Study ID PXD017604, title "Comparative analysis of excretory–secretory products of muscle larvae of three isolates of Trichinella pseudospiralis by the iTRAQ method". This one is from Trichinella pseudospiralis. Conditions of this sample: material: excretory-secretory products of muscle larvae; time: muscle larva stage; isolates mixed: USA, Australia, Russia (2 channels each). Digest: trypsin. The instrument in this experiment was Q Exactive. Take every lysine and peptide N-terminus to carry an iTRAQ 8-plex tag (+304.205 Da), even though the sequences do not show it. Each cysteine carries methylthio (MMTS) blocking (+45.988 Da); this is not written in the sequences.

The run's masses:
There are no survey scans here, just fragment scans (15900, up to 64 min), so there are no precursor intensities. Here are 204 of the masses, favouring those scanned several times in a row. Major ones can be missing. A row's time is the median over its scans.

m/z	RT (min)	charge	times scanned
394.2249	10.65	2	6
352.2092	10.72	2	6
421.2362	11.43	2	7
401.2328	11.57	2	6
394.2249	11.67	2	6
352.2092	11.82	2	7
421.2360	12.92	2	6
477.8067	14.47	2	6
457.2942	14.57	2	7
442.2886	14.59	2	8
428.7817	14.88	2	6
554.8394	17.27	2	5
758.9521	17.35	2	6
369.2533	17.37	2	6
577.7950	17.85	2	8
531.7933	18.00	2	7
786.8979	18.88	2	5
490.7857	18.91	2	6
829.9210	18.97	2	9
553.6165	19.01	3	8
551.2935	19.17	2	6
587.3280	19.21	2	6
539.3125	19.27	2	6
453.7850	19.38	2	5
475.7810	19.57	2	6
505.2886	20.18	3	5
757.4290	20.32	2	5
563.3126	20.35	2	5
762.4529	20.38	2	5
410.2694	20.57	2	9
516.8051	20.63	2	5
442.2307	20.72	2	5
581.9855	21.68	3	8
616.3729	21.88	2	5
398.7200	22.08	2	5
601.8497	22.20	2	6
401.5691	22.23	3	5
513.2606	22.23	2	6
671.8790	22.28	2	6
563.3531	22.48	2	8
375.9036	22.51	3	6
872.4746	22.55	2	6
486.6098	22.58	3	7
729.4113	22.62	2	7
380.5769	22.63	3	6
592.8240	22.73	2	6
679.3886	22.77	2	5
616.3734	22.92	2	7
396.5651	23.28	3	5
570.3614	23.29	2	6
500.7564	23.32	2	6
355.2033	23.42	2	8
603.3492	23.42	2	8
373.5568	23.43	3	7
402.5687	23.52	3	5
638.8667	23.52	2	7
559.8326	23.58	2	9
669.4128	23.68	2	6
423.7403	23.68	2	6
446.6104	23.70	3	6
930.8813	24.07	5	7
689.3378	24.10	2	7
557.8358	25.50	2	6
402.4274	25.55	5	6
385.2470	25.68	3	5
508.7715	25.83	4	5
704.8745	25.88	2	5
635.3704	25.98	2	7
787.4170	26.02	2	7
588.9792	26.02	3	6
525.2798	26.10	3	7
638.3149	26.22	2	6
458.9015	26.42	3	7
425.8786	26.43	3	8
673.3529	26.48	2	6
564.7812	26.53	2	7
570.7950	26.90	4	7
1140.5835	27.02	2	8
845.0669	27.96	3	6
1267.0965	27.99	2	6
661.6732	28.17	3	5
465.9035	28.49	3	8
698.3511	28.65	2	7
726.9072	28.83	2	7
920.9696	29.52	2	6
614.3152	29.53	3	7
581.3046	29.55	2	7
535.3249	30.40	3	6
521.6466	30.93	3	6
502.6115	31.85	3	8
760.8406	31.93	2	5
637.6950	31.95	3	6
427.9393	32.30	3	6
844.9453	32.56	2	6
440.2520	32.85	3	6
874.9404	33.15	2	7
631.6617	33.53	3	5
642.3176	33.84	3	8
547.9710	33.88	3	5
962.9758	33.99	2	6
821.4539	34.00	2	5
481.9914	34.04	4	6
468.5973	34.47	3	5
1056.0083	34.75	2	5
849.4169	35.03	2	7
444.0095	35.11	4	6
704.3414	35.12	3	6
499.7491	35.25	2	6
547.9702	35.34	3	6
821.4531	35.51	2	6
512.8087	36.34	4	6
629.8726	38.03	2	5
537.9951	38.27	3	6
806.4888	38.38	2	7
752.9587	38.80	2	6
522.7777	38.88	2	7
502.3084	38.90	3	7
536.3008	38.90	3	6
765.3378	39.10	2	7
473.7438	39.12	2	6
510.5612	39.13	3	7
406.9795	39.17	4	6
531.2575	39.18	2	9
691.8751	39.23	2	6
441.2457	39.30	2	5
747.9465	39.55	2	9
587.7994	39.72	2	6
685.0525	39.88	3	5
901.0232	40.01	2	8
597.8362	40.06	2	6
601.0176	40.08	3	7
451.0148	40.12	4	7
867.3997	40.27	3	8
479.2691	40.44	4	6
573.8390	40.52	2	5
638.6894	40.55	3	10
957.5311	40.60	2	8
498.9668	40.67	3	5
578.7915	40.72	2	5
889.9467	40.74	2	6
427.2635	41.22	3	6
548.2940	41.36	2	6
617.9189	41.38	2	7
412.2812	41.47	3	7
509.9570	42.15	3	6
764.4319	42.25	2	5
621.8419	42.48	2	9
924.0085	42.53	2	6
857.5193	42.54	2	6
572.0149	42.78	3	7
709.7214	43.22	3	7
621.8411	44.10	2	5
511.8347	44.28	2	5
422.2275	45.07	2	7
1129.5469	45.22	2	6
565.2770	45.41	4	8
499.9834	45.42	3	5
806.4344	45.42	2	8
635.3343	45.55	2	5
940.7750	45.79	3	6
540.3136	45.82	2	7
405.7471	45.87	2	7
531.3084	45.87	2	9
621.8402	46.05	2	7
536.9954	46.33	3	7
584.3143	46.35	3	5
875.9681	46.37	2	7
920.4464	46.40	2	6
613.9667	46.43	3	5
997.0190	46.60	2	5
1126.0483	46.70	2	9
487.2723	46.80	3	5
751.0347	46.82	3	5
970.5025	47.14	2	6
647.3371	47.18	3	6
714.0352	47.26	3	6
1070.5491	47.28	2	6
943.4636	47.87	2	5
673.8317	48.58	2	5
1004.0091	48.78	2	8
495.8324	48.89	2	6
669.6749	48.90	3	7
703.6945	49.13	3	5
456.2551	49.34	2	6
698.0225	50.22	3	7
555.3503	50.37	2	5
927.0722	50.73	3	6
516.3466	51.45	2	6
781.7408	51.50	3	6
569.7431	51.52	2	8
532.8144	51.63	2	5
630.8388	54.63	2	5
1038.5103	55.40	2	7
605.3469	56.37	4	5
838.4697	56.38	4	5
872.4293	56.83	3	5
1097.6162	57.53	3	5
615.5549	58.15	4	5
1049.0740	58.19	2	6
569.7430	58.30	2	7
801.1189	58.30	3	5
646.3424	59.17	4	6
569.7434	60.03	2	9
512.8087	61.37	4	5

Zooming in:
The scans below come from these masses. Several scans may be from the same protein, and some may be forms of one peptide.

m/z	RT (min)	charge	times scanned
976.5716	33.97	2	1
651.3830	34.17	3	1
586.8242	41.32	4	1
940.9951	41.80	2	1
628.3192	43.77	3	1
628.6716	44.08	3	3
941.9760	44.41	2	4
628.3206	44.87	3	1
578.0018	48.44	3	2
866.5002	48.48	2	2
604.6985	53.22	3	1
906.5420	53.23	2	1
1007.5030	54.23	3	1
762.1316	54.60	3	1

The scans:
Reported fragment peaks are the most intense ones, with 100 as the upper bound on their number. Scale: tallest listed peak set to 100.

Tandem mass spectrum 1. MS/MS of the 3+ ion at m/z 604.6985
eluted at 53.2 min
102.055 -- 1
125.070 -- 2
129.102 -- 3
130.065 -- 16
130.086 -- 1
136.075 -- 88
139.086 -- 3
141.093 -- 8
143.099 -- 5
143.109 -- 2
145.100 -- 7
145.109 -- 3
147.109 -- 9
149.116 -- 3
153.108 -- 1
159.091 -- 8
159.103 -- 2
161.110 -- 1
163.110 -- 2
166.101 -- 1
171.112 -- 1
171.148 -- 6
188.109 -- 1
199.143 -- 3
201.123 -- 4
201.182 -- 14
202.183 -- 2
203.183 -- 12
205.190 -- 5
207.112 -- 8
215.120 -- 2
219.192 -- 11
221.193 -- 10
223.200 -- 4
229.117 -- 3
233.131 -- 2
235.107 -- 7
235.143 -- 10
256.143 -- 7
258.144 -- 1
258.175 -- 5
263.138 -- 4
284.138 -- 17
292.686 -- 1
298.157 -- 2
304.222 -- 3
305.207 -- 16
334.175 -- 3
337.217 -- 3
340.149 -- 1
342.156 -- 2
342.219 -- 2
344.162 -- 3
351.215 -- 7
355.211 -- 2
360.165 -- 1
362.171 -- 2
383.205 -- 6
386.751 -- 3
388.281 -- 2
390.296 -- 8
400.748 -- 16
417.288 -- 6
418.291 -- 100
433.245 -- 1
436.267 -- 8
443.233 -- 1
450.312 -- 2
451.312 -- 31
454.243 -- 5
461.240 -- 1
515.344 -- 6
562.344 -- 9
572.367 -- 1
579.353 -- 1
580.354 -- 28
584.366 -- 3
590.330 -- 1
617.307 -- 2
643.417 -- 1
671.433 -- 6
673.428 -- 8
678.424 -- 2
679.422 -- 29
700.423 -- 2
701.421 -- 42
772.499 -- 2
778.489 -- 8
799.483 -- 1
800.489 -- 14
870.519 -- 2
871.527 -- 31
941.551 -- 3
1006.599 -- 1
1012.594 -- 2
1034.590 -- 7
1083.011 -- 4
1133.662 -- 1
Shortlist:
  LPWVAYVVEK 99%
Marked peaks: 451.312 = y1 | 580.354 = y2 | 679.422 = y3 | 778.489 = y4 | 941.551 = y5 | 1012.594 = y6 | 433.245 = y8 3+ | 418.291 = b1 | 515.344 = b2 | 701.421 = b3 | 800.489 = b4 | 871.527 = b5 | 1034.590 = b6 | 1133.662 = b7 | 562.344 = y2-H2O | 390.296 = a1 | 673.428 = a3 | 772.499 = a4 | 1006.599 = a6 | 171.112 = internal VA | 171.148 = internal VV-CO | 199.143 = internal VV | 201.123 = internal VE-CO | 207.112 = internal AY-CO | 229.117 = internal VE | 235.107 = internal AY | 235.143 = internal YV-CO | 256.143 = internal PW-CO | 263.138 = internal YV | 284.138 = internal PW | 334.175 = internal VAY | 383.205 = internal PWV | 454.243 = internal PWVA | 102.055 = imm. E | 136.075 = imm. Y | 159.091 = imm. W | 305.207 = cleaved tag

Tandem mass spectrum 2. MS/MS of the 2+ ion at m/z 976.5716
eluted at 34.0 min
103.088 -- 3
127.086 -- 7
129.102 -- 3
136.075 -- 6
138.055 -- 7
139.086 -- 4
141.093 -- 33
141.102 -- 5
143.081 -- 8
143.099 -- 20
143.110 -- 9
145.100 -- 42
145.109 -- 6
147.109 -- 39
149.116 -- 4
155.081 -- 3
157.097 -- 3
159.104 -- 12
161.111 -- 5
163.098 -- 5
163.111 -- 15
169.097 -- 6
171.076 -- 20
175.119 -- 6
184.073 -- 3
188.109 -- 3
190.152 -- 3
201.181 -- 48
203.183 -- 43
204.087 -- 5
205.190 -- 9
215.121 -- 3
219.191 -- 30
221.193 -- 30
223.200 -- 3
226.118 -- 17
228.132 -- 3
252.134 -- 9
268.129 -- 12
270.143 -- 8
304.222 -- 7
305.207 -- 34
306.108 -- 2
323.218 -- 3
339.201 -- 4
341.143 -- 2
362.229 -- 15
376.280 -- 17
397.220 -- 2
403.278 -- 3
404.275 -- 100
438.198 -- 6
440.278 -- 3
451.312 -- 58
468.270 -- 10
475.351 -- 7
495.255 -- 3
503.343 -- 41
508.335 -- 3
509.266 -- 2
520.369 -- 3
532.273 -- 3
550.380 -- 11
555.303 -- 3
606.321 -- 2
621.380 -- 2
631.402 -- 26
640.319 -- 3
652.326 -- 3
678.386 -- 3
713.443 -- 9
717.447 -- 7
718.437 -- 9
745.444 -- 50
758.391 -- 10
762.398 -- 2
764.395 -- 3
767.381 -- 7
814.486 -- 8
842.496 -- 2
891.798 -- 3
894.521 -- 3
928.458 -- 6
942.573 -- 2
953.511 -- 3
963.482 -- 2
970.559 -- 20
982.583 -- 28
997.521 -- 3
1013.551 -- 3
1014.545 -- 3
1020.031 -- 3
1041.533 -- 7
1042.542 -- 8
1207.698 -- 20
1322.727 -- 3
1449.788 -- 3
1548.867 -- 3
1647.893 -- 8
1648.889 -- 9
Shortlist:
  VVQNPQPATYVK 99%
Marked peaks: 451.312 = y1 | 550.380 = y2 | 713.443 = y3 | 814.486 = y4 | 982.583 = y6 | 1207.698 = y8 | 1449.788 = y10 | 1548.867 = y11 | 404.275 = b1 | 503.343 = b2 | 631.402 = b3 | 745.444 = b4 | 842.496 = b5 | 970.559 = b6 | 953.511 = b6-NH3 | 376.280 = a1 | 475.351 = a2 | 717.447 = a4 | 252.134 = internal PAT-H2O | 270.143 = internal PAT | 495.255 = internal PQPAT | 532.273 = internal PATYV | 136.075 = imm. Y

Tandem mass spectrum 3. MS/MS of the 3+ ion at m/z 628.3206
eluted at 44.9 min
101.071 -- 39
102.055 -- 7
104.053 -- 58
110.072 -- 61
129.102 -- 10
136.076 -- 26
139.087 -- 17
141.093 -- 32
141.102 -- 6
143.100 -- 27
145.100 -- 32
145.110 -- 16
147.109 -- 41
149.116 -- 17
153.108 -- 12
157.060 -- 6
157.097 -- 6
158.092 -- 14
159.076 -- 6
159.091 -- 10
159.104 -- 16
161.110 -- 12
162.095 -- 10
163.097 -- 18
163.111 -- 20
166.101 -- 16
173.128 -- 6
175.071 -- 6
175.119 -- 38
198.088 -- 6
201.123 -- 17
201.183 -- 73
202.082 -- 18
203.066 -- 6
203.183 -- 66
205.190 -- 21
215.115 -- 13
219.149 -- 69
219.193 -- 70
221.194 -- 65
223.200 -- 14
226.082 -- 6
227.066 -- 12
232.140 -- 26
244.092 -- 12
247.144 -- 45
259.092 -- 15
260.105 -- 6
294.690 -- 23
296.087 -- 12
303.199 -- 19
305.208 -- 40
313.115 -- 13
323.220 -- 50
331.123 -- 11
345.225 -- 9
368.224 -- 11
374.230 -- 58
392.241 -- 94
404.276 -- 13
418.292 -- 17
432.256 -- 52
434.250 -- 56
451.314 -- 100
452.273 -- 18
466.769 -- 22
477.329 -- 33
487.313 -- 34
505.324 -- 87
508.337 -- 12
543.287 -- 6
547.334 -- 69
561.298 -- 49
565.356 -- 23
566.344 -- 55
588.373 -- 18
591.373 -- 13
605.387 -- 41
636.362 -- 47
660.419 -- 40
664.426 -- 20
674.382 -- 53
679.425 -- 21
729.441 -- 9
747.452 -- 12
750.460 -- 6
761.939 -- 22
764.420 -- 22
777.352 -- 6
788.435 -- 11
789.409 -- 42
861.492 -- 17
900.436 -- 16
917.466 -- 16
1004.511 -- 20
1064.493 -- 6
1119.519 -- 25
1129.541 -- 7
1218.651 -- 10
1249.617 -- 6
Shortlist:
  SIMQN[Deamidated]SQN[Deamidated]LESIGR 95%
Marked peaks: 175.119 = y1 | 232.140 = y2 | 345.225 = y3 | 432.256 = y4 | 561.298 = y5 | 674.382 = y6 | 789.409 = y7 | 917.466 = y8 | 1004.511 = y9 | 1119.519 = y10 | 392.241 = b1 | 505.324 = b2 | 636.362 = b3 | 764.420 = b4 | 158.092 = y1-NH3 | 215.115 = y2-NH3 | 543.287 = y5-H2O | 900.436 = y8-NH3 | 487.313 = b2-H2O | 477.329 = a2 | 313.115 = internal QN[Deamidated]S-H2O | 331.123 = internal QN[Deamidated]S | 101.071 = imm. Q | 102.055 = imm. E | 104.053 = imm. M

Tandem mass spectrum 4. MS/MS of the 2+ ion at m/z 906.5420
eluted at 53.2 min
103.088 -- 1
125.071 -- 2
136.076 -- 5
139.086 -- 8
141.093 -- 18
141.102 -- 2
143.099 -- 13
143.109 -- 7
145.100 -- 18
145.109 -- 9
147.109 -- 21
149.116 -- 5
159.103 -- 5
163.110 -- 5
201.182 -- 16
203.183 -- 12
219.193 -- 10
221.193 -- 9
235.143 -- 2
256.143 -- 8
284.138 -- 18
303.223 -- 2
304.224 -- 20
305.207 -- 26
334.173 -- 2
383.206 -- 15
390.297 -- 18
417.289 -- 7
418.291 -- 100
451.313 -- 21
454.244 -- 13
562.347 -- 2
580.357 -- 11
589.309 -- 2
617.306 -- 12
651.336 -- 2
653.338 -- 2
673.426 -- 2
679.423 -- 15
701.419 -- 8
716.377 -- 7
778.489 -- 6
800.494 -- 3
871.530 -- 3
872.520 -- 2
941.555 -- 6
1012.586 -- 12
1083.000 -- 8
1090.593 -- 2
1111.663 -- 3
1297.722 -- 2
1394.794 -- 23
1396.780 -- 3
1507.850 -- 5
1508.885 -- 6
The same neutral mass as scan 1, in a different charge state and at about the same time. Recurring here: that scan's b4, b5, y1, y2, y3, y4, y5 and y6.
Shortlist:
  LPWVAYVVEK 99%
Marked peaks: 451.313 = y1 | 580.357 = y2 | 679.423 = y3 | 778.489 = y4 | 941.555 = y5 | 1012.586 = y6 | 1111.663 = y7 | 1297.722 = y8 | 1394.794 = y9 | 418.291 = b1 | 701.419 = b3 | 800.494 = b4 | 871.530 = b5 | 562.347 = y2-H2O | 390.297 = a1 | 673.426 = a3 | 256.143 = internal PW-CO | 284.138 = internal PW | 334.173 = internal VAY | 383.206 = internal PWV | 617.306 = internal PWVAY | 136.076 = imm. Y | 305.207 = cleaved tag

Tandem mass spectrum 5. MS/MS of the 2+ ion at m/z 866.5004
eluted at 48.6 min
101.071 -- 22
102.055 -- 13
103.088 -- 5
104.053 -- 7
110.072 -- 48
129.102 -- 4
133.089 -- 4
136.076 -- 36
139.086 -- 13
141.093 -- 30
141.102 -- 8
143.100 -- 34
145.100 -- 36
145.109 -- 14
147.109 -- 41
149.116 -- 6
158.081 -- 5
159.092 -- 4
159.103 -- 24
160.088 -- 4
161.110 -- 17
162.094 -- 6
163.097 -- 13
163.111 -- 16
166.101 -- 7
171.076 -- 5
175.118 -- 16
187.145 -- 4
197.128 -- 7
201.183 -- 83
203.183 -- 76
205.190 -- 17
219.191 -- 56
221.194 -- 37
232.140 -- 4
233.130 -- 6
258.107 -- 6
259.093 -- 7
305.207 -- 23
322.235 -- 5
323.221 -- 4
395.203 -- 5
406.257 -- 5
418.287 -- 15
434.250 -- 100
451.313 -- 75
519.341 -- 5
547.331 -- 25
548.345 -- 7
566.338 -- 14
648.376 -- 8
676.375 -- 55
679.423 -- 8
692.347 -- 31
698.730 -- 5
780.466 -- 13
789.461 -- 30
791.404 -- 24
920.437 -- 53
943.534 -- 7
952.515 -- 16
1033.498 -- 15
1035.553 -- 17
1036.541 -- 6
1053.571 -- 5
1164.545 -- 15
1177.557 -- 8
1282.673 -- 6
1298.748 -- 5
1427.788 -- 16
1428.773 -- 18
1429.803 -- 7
Shortlist:
  EIELYTIDK 99%
Marked peaks: 451.313 = y1 | 566.338 = y2 | 679.423 = y3 | 780.466 = y4 | 943.534 = y5 | 1298.748 = y8 | 434.250 = b1 | 547.331 = b2 | 676.375 = b3 | 789.461 = b4 | 952.515 = b5 | 1053.571 = b6 | 1035.553 = b6-H2O | 406.257 = a1 | 519.341 = a2 | 648.376 = a3 | 102.055 = imm. E | 136.076 = imm. Y | 305.207 = cleaved tag

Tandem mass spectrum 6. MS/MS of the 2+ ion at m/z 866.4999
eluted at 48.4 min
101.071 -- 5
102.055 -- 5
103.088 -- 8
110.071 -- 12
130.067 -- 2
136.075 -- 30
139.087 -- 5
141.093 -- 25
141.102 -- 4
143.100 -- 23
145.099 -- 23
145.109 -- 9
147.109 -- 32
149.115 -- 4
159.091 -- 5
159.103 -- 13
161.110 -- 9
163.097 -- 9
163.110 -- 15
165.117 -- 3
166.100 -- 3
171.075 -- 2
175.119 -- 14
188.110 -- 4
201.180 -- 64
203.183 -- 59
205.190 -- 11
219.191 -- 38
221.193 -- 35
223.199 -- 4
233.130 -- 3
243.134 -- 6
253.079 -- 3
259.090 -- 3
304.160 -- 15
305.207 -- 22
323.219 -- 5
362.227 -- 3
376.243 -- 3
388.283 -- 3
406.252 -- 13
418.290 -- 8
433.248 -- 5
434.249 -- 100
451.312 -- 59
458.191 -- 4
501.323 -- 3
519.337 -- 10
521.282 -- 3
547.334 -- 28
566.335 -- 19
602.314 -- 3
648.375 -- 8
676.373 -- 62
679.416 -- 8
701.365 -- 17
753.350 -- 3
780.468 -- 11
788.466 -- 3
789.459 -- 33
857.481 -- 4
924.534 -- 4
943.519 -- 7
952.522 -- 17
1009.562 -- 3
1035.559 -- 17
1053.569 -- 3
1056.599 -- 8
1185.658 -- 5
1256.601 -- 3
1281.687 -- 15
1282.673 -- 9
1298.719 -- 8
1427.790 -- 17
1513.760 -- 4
The same precursor as scan 5 and at about the same time. Recurring here: scan 5's b5, b6, y1, y2, y3, y4, y5 and y8.
Shortlist:
  EIELYTIDK 99%
Marked peaks: 451.312 = y1 | 566.335 = y2 | 679.416 = y3 | 780.468 = y4 | 943.519 = y5 | 1056.599 = y6 | 1185.658 = y7 | 1298.719 = y8 | 434.249 = b1 | 547.334 = b2 | 676.373 = b3 | 789.459 = b4 | 952.522 = b5 | 1053.569 = b6 | 1281.687 = b8 | 1035.559 = b6-H2O | 406.252 = a1 | 519.337 = a2 | 648.375 = a3 | 857.481 = p-H2O 2+ | 102.055 = imm. E | 136.075 = imm. Y | 305.207 = cleaved tag

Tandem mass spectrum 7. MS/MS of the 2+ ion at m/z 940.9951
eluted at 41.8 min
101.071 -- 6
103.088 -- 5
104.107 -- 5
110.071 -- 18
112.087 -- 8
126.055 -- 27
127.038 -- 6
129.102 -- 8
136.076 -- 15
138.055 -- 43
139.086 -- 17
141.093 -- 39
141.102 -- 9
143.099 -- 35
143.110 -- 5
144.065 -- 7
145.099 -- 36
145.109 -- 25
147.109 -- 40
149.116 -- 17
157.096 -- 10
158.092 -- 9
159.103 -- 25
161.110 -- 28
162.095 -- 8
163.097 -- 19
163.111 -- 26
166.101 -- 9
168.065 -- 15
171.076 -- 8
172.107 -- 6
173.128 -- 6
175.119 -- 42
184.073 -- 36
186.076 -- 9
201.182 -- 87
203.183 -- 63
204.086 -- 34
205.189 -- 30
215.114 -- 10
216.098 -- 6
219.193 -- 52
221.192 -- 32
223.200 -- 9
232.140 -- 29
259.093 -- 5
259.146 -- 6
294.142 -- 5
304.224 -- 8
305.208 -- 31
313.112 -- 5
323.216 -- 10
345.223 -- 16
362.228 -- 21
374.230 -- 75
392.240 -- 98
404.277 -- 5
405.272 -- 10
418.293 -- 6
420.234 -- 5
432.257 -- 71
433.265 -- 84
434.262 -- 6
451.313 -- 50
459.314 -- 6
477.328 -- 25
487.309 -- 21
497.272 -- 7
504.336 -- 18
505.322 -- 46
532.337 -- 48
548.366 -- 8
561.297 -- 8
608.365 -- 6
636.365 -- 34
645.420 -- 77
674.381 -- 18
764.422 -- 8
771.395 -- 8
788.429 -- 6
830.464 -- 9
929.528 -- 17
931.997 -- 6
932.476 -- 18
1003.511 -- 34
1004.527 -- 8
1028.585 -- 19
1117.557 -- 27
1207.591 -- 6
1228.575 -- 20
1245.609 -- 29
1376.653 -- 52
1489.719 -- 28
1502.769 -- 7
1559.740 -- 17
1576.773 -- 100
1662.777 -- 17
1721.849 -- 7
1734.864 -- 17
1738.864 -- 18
Against scan 3, the neutral mass is about 1.96 Da lighter. Shared peaks include that scan's b3, b4, y1, y2, y3, y4, y5 and y6. Moved by the same mass: scan 3's y10 to 1117.557.
Shortlist:
  SIMQNSQNLESIGR 99%
Marked peaks: 175.119 = y1 | 232.140 = y2 | 345.223 = y3 | 432.257 = y4 | 561.297 = y5 | 674.381 = y6 | 788.429 = y7 | 1003.511 = y9 | 1117.557 = y10 | 1245.609 = y11 | 1376.653 = y12 | 1489.719 = y13 | 392.240 = b1 | 505.322 = b2 | 636.365 = b3 | 764.422 = b4 | 1207.591 = b8 | 158.092 = y1-NH3 | 215.114 = y2-NH3 | 771.395 = y7-NH3 | 1228.575 = y11-NH3 | 487.309 = b2-H2O | 477.328 = a2 | 608.365 = a3 | 931.997 = p-H2O 2+ | 932.476 = p-NH3 2+ | 101.071 = imm. Q | 112.087 = imm. R-NH3 | 305.208 = cleaved tag

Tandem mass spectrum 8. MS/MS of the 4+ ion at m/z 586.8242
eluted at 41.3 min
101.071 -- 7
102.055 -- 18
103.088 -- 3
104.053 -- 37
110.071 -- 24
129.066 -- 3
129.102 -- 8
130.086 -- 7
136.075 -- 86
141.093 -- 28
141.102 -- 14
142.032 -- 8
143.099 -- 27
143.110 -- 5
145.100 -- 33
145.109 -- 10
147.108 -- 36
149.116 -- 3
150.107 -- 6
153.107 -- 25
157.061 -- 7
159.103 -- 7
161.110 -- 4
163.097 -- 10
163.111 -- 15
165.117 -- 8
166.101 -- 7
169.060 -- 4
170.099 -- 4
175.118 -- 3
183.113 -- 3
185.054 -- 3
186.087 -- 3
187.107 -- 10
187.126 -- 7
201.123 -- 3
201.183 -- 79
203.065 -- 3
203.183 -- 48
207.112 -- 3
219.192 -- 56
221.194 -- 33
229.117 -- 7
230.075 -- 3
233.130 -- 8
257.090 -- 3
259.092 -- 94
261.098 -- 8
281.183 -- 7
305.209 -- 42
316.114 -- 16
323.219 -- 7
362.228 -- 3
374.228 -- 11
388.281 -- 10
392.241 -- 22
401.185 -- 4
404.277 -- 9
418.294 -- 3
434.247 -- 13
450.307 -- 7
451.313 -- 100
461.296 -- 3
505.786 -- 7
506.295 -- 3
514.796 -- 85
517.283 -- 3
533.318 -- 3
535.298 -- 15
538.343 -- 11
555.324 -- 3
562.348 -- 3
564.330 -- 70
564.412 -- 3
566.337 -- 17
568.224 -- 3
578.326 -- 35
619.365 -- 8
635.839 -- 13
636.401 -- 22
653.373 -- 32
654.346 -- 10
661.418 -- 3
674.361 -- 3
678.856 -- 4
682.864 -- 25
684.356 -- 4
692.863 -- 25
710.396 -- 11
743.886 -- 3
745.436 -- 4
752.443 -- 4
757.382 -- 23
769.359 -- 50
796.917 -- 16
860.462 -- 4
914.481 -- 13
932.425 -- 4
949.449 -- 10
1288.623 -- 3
Shortlist:
  SFDDYKLDVSDK 99%
Marked peaks: 451.313 = y1 | 566.337 = y2 | 653.373 = y3 | 752.443 = y4 | 434.247 = y5 2+ | 564.330 = y9 3+ | 392.241 = b1 | 654.346 = b3 | 769.359 = b4 | 932.425 = b5 | 682.864 = b6 2+ | 796.917 = b8 2+ | 674.361 = b6-NH3 2+ | 661.418 = internal KLD | 136.075 = imm. Y | 305.209 = cleaved tag

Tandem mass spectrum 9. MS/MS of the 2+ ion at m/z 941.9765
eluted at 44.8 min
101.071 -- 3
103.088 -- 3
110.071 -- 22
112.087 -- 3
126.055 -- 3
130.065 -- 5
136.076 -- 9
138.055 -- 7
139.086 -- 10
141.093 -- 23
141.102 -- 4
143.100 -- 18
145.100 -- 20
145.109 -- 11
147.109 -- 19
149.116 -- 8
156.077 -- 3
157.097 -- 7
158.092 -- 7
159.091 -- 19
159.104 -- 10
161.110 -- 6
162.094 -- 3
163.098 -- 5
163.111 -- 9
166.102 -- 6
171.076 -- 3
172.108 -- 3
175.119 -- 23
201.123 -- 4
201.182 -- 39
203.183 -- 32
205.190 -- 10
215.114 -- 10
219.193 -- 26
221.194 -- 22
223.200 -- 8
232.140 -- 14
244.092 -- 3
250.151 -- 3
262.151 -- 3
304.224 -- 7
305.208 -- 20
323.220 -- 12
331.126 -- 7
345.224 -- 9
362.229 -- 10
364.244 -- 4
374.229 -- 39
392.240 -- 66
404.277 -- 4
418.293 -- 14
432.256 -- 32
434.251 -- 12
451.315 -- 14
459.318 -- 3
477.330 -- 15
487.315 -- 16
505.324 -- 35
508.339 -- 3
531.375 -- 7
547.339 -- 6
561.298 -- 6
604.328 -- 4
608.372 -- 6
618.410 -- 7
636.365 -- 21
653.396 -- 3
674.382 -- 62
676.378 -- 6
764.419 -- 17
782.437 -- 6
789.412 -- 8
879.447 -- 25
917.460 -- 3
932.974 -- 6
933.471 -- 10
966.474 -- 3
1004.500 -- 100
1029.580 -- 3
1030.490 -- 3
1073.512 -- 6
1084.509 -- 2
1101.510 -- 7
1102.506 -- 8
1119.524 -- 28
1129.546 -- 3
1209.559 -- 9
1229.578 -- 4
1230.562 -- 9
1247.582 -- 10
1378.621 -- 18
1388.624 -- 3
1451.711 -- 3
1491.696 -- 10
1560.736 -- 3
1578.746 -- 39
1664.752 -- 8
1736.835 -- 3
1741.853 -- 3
Same neutral mass as scan 3, in a different charge state and at about the same time. Shared peaks include scan 3's y3, y4, y5, y6, y7, y8, y9 and y10.
Shortlist:
  SIMQN[Deamidated]SQN[Deamidated]LESIGR 99%
Marked peaks: 175.119 = y1 | 232.140 = y2 | 345.224 = y3 | 432.256 = y4 | 561.298 = y5 | 674.382 = y6 | 789.412 = y7 | 917.460 = y8 | 1004.500 = y9 | 1119.524 = y10 | 1247.582 = y11 | 1378.621 = y12 | 1491.696 = y13 | 392.240 = b1 | 505.324 = b2 | 636.365 = b3 | 764.419 = b4 | 879.447 = b5 | 966.474 = b6 | 1209.559 = b8 | 1451.711 = b10 | 158.092 = y1-NH3 | 215.114 = y2-NH3 | 1101.510 = y10-H2O | 1102.506 = y10-NH3 | 1229.578 = y11-H2O | 1230.562 = y11-NH3 | 487.315 = b2-H2O | 364.244 = a1 | 477.330 = a2 | 608.372 = a3 | 932.974 = p-H2O 2+ | 933.471 = p-NH3 2+ | 201.123 = internal SI | 244.092 = internal QN[Deamidated] | 331.126 = internal QN[Deamidated]S | 101.071 = imm. Q | 112.087 = imm. R-NH3

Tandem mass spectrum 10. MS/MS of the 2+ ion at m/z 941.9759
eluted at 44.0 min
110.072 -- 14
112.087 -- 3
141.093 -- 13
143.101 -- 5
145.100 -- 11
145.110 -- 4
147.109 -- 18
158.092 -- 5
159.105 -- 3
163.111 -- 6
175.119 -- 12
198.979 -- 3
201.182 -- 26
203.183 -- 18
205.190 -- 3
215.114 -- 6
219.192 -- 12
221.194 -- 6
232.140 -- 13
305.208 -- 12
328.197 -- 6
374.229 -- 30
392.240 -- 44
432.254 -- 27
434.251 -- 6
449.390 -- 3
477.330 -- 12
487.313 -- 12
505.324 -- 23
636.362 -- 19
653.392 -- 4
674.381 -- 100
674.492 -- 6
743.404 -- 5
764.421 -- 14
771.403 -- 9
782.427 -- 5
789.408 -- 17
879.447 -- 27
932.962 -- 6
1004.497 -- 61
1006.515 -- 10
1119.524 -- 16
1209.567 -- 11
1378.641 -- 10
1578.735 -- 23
The same precursor as scan 9. Shared peaks include scan 9's y1, y2, y4, y6, y7, y9, y10 and y12.
Shortlist:
  SIMQN[Deamidated]SQN[Deamidated]LESIGR 99%
Marked peaks: 175.119 = y1 | 232.140 = y2 | 432.254 = y4 | 674.381 = y6 | 789.408 = y7 | 1004.497 = y9 | 1119.524 = y10 | 1378.641 = y12 | 392.240 = b1 | 505.324 = b2 | 636.362 = b3 | 764.421 = b4 | 879.447 = b5 | 1209.567 = b8 | 158.092 = y1-NH3 | 215.114 = y2-NH3 | 328.197 = y3-NH3 | 771.403 = y7-H2O | 487.313 = b2-H2O | 477.330 = a2 | 932.962 = p-H2O 2+ | 112.087 = imm. R-NH3

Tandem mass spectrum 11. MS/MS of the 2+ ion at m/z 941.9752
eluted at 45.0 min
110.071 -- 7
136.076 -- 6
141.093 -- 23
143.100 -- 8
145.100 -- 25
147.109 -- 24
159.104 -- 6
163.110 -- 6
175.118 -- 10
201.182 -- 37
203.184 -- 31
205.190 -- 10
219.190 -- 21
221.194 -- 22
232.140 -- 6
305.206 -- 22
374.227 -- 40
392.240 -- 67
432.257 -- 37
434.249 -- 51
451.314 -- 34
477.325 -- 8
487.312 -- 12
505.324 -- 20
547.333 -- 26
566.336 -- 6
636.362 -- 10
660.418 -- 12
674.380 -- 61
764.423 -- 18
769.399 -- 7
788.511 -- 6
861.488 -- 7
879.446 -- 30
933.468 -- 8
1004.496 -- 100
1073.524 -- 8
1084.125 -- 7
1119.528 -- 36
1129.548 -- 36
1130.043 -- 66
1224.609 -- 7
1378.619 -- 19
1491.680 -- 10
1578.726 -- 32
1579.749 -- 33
Same precursor as scan 10. The peaks in common include that scan's b5, y1, y2, y4, y6, y9, y10 and y12.
Shortlist:
  SIMQN[Deamidated]SQN[Deamidated]LESIGR 95%
Marked peaks: 175.118 = y1 | 232.140 = y2 | 432.257 = y4 | 674.380 = y6 | 1004.496 = y9 | 1119.528 = y10 | 1378.619 = y12 | 1491.680 = y13 | 392.240 = b1 | 505.324 = b2 | 636.362 = b3 | 764.423 = b4 | 879.446 = b5 | 487.312 = b2-H2O | 477.325 = a2 | 933.468 = p-NH3 2+

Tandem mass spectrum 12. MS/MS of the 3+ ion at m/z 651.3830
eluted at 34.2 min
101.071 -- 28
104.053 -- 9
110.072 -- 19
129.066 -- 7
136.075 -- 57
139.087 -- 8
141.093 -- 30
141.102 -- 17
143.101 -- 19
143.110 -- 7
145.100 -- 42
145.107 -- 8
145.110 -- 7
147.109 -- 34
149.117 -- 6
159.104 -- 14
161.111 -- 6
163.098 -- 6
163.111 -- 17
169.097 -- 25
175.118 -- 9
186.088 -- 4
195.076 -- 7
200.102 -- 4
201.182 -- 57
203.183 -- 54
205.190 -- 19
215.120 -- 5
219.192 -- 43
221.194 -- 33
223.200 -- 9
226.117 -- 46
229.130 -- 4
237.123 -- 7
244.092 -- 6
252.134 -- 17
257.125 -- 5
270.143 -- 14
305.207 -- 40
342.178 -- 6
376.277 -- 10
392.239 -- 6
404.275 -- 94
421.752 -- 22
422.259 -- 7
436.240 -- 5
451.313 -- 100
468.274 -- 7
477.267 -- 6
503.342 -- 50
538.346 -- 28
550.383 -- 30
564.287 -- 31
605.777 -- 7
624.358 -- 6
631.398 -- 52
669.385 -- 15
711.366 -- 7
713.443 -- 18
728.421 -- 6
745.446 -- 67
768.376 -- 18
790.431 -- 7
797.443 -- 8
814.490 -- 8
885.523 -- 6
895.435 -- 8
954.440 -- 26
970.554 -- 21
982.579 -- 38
The same neutral mass as scan 2, at another charge and at about the same time. The peaks in common include scan 2's b3, b4, b6, y1, y2, y3, y4 and y6.
Shortlist:
  VVQNPQPATYVK 99%
Marked peaks: 451.313 = y1 | 550.383 = y2 | 713.443 = y3 | 814.490 = y4 | 885.523 = y5 | 982.579 = y6 | 404.275 = b1 | 503.342 = b2 | 631.398 = b3 | 745.446 = b4 | 970.554 = b6 | 728.421 = b4-NH3 | 376.277 = a1 | 252.134 = internal PAT-H2O | 270.143 = internal PAT | 101.071 = imm. Q | 136.075 = imm. Y | 305.207 = cleaved tag

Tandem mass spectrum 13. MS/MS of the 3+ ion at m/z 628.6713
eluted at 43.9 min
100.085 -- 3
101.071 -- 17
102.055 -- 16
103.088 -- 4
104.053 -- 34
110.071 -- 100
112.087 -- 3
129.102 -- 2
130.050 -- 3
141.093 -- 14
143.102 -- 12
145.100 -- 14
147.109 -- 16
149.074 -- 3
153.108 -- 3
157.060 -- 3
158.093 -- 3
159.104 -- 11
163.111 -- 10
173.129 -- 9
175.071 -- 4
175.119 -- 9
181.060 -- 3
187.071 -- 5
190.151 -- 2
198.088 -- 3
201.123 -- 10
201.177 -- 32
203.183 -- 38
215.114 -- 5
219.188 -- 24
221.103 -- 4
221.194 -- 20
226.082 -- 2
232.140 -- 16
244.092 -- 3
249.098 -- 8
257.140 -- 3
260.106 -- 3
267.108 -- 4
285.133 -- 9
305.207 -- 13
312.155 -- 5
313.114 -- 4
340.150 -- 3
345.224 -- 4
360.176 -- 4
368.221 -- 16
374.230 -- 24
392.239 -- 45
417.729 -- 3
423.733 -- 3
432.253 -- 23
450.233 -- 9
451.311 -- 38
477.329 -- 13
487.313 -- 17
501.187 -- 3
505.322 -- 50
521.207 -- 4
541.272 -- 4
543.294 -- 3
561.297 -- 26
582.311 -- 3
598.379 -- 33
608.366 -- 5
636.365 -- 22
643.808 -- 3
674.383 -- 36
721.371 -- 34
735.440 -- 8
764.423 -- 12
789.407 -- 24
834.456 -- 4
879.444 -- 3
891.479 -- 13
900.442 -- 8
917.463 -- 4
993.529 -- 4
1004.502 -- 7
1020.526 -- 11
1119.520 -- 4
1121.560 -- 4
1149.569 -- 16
Shortlist:
  SIMQNSQN[Deamidated]LESIGR via the M+2 peak 90%
Marked peaks: 175.119 = y1 | 232.140 = y2 | 345.224 = y3 | 432.253 = y4 | 561.297 = y5 | 674.383 = y6 | 789.407 = y7 | 917.463 = y8 | 1004.502 = y9 | 392.239 = b1 | 505.322 = b2 | 636.365 = b3 | 764.423 = b4 | 158.093 = y1-NH3 | 215.114 = y2-NH3 | 543.294 = y5-H2O | 900.442 = y8-NH3 | 450.233 = y8-H2O 2+ | 487.313 = b2-H2O | 477.329 = a2 | 608.366 = a3 | 101.071 = imm. Q | 102.055 = imm. E | 104.053 = imm. M | 112.087 = imm. R-NH3

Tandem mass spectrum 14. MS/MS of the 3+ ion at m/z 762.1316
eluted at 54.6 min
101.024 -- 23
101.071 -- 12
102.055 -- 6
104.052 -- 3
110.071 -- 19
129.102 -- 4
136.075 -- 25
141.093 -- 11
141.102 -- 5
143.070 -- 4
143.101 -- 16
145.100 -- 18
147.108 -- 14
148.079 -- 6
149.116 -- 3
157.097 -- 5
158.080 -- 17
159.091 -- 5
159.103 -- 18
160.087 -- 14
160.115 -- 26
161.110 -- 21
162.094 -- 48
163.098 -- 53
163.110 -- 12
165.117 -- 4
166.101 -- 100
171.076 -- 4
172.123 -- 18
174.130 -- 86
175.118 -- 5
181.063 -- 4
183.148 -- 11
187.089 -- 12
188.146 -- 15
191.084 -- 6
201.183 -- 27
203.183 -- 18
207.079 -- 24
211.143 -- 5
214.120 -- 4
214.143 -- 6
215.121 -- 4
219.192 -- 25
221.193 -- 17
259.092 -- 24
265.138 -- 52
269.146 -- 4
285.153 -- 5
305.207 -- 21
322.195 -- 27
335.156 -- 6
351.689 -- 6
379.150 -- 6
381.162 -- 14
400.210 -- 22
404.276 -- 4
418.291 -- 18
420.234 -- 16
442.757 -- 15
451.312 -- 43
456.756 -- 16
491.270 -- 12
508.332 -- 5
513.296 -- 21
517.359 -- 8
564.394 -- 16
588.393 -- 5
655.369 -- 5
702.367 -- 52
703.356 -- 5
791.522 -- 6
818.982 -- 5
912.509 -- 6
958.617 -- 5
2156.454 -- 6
Shortlist:
  N[Deamidated]APNPLLANVAIVQIK 90%
Marked peaks: 451.312 = y1 | 564.394 = y2 | 791.522 = y4 | 420.234 = b1 | 491.270 = b2 | 702.367 = b4 | 912.509 = b6 | 958.617 = y6-NH3 | 101.071 = imm. Q | 305.207 = cleaved tag

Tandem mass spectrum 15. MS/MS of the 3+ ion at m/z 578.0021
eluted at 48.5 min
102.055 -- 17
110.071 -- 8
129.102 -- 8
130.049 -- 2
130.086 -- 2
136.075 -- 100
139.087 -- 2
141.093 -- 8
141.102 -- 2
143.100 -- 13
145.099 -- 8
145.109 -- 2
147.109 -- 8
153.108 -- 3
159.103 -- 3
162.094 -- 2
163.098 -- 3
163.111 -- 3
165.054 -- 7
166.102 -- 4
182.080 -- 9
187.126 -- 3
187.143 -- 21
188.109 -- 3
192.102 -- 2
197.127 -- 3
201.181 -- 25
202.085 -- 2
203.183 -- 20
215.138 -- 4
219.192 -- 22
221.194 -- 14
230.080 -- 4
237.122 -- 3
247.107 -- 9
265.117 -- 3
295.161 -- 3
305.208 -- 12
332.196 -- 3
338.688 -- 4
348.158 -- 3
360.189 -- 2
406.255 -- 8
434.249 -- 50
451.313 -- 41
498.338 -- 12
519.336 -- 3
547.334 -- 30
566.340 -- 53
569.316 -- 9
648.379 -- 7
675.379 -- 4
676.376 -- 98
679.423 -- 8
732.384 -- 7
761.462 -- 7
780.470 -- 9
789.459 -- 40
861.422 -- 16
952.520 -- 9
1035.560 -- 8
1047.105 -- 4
The same neutral mass as scan 6, in a different charge state and at about the same time. Shared peaks include that scan's b2, b3, b4, b5, y1, y2, y3 and y4.
Shortlist:
  EIELYTIDK 99%
Marked peaks: 451.313 = y1 | 566.340 = y2 | 679.423 = y3 | 780.470 = y4 | 434.249 = b1 | 547.334 = b2 | 676.376 = b3 | 789.459 = b4 | 952.520 = b5 | 1035.560 = b6-H2O | 406.255 = a1 | 519.336 = a2 | 648.379 = a3 | 761.462 = a4 | 187.143 = internal TI-CO | 197.127 = internal TI-H2O | 215.138 = internal TI | 237.122 = internal YT-CO | 247.107 = internal YT-H2O | 265.117 = internal YT | 102.055 = imm. E | 136.075 = imm. Y | 305.208 = cleaved tag

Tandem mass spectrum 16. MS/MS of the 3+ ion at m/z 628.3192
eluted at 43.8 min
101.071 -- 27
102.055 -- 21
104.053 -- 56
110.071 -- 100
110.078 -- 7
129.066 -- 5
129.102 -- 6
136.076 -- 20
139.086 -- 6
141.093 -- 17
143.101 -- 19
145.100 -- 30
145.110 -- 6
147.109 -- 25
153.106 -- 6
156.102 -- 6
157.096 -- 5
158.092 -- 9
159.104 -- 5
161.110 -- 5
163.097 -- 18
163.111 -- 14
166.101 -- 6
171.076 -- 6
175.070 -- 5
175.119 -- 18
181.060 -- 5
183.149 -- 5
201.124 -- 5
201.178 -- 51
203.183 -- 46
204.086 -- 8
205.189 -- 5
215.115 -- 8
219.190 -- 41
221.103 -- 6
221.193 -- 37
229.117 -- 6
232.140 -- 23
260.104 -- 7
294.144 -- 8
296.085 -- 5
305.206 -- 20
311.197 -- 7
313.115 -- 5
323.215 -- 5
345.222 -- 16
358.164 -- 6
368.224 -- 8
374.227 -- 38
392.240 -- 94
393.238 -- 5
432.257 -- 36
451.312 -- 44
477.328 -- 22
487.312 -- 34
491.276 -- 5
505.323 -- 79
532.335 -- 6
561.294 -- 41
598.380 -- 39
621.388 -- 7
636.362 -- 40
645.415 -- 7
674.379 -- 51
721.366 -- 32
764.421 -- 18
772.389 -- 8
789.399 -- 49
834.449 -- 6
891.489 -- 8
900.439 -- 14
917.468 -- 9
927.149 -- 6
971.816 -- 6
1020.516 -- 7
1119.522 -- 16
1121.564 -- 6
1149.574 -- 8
Same neutral mass as scan 11, at another charge. The peaks in common include scan 11's b2, b3, b4, y1, y2, y4, y6 and y10.
Shortlist:
  SIMQN[Deamidated]SQN[Deamidated]LESIGR 90%
Marked peaks: 175.119 = y1 | 232.140 = y2 | 345.222 = y3 | 432.257 = y4 | 561.294 = y5 | 674.379 = y6 | 789.399 = y7 | 917.468 = y8 | 1119.522 = y10 | 392.240 = b1 | 505.323 = b2 | 636.362 = b3 | 764.421 = b4 | 158.092 = y1-NH3 | 215.115 = y2-NH3 | 772.389 = y7-NH3 | 900.439 = y8-NH3 | 487.312 = b2-H2O | 477.328 = a2 | 201.124 = internal SI | 229.117 = internal N[Deamidated]L | 260.104 = internal MQ | 101.071 = imm. Q | 102.055 = imm. E | 104.053 = imm. M

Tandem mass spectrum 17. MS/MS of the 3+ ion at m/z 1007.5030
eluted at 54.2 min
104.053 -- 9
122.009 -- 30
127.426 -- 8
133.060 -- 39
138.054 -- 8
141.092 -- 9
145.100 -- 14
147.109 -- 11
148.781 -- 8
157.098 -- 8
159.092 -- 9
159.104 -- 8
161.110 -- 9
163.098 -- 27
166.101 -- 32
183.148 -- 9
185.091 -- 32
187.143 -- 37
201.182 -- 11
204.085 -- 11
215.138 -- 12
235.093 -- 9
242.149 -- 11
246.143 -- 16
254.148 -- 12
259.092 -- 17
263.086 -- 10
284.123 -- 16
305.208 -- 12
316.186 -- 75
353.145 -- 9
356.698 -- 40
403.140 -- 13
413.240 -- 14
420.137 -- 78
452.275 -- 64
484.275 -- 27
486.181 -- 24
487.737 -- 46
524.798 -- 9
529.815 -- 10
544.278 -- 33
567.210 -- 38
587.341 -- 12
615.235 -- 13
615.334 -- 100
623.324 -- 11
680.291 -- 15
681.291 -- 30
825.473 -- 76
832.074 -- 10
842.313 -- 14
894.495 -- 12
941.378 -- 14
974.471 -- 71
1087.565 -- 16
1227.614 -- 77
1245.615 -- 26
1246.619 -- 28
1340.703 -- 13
Shortlist:
  FYPICLASIIPDASDEGSTVLMTLN 90%
Marked peaks: 133.060 = y1 | 246.143 = y2 | 452.275 = b1 | 615.334 = b2 | 825.473 = b4 | 974.471 = b5 | 1087.565 = b6 | 1245.615 = b8 | 1227.614 = b8-H2O | 1340.703 = b9-H2O | 587.341 = a2 | 284.123 = internal PDA | 403.140 = internal ASDE | 486.181 = internal PDASD | 104.053 = imm. M | 305.208 = cleaved tag | 1246.619 = b8 M+1

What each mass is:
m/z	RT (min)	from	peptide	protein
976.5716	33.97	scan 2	VVQNPQPATYVK	Plat
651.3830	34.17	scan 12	VVQNPQPATYVK	Plat
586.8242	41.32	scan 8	SFDDYKLDVSDK	Plat
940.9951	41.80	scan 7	SIMQNSQNLESIGR	Plat
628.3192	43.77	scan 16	SIMQN[Deamidated]SQN[Deamidated]LESIGR	Plat
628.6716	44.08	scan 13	SIMQNSQN[Deamidated]LESIGR via the M+2 peak	Plat
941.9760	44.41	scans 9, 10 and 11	SIMQN[Deamidated]SQN[Deamidated]LESIGR	Plat
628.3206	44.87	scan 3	SIMQN[Deamidated]SQN[Deamidated]LESIGR	Plat
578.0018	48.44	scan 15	EIELYTIDK	Plat
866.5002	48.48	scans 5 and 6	EIELYTIDK	Plat
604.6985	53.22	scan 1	LPWVAYVVEK	Plat
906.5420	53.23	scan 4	LPWVAYVVEK	Plat
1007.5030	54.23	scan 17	FYPICLASIIPDASDEGSTVLMTLN	Plat
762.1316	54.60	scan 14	N[Deamidated]APNPLLANVAIVQIK	Plat

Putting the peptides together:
- Scans 1, 2, 3, 4, 5, 6, 7, 8, 9, 10, 11, 12, 13, 14, 15, 16 and 17: 7 peptides of Tissue-type plasminogen activator (Plat, A0A0V1JRY1). These scans cover residues 103-112, 118-142, 175-199, 326-349 and 355-368 of its 375 residues.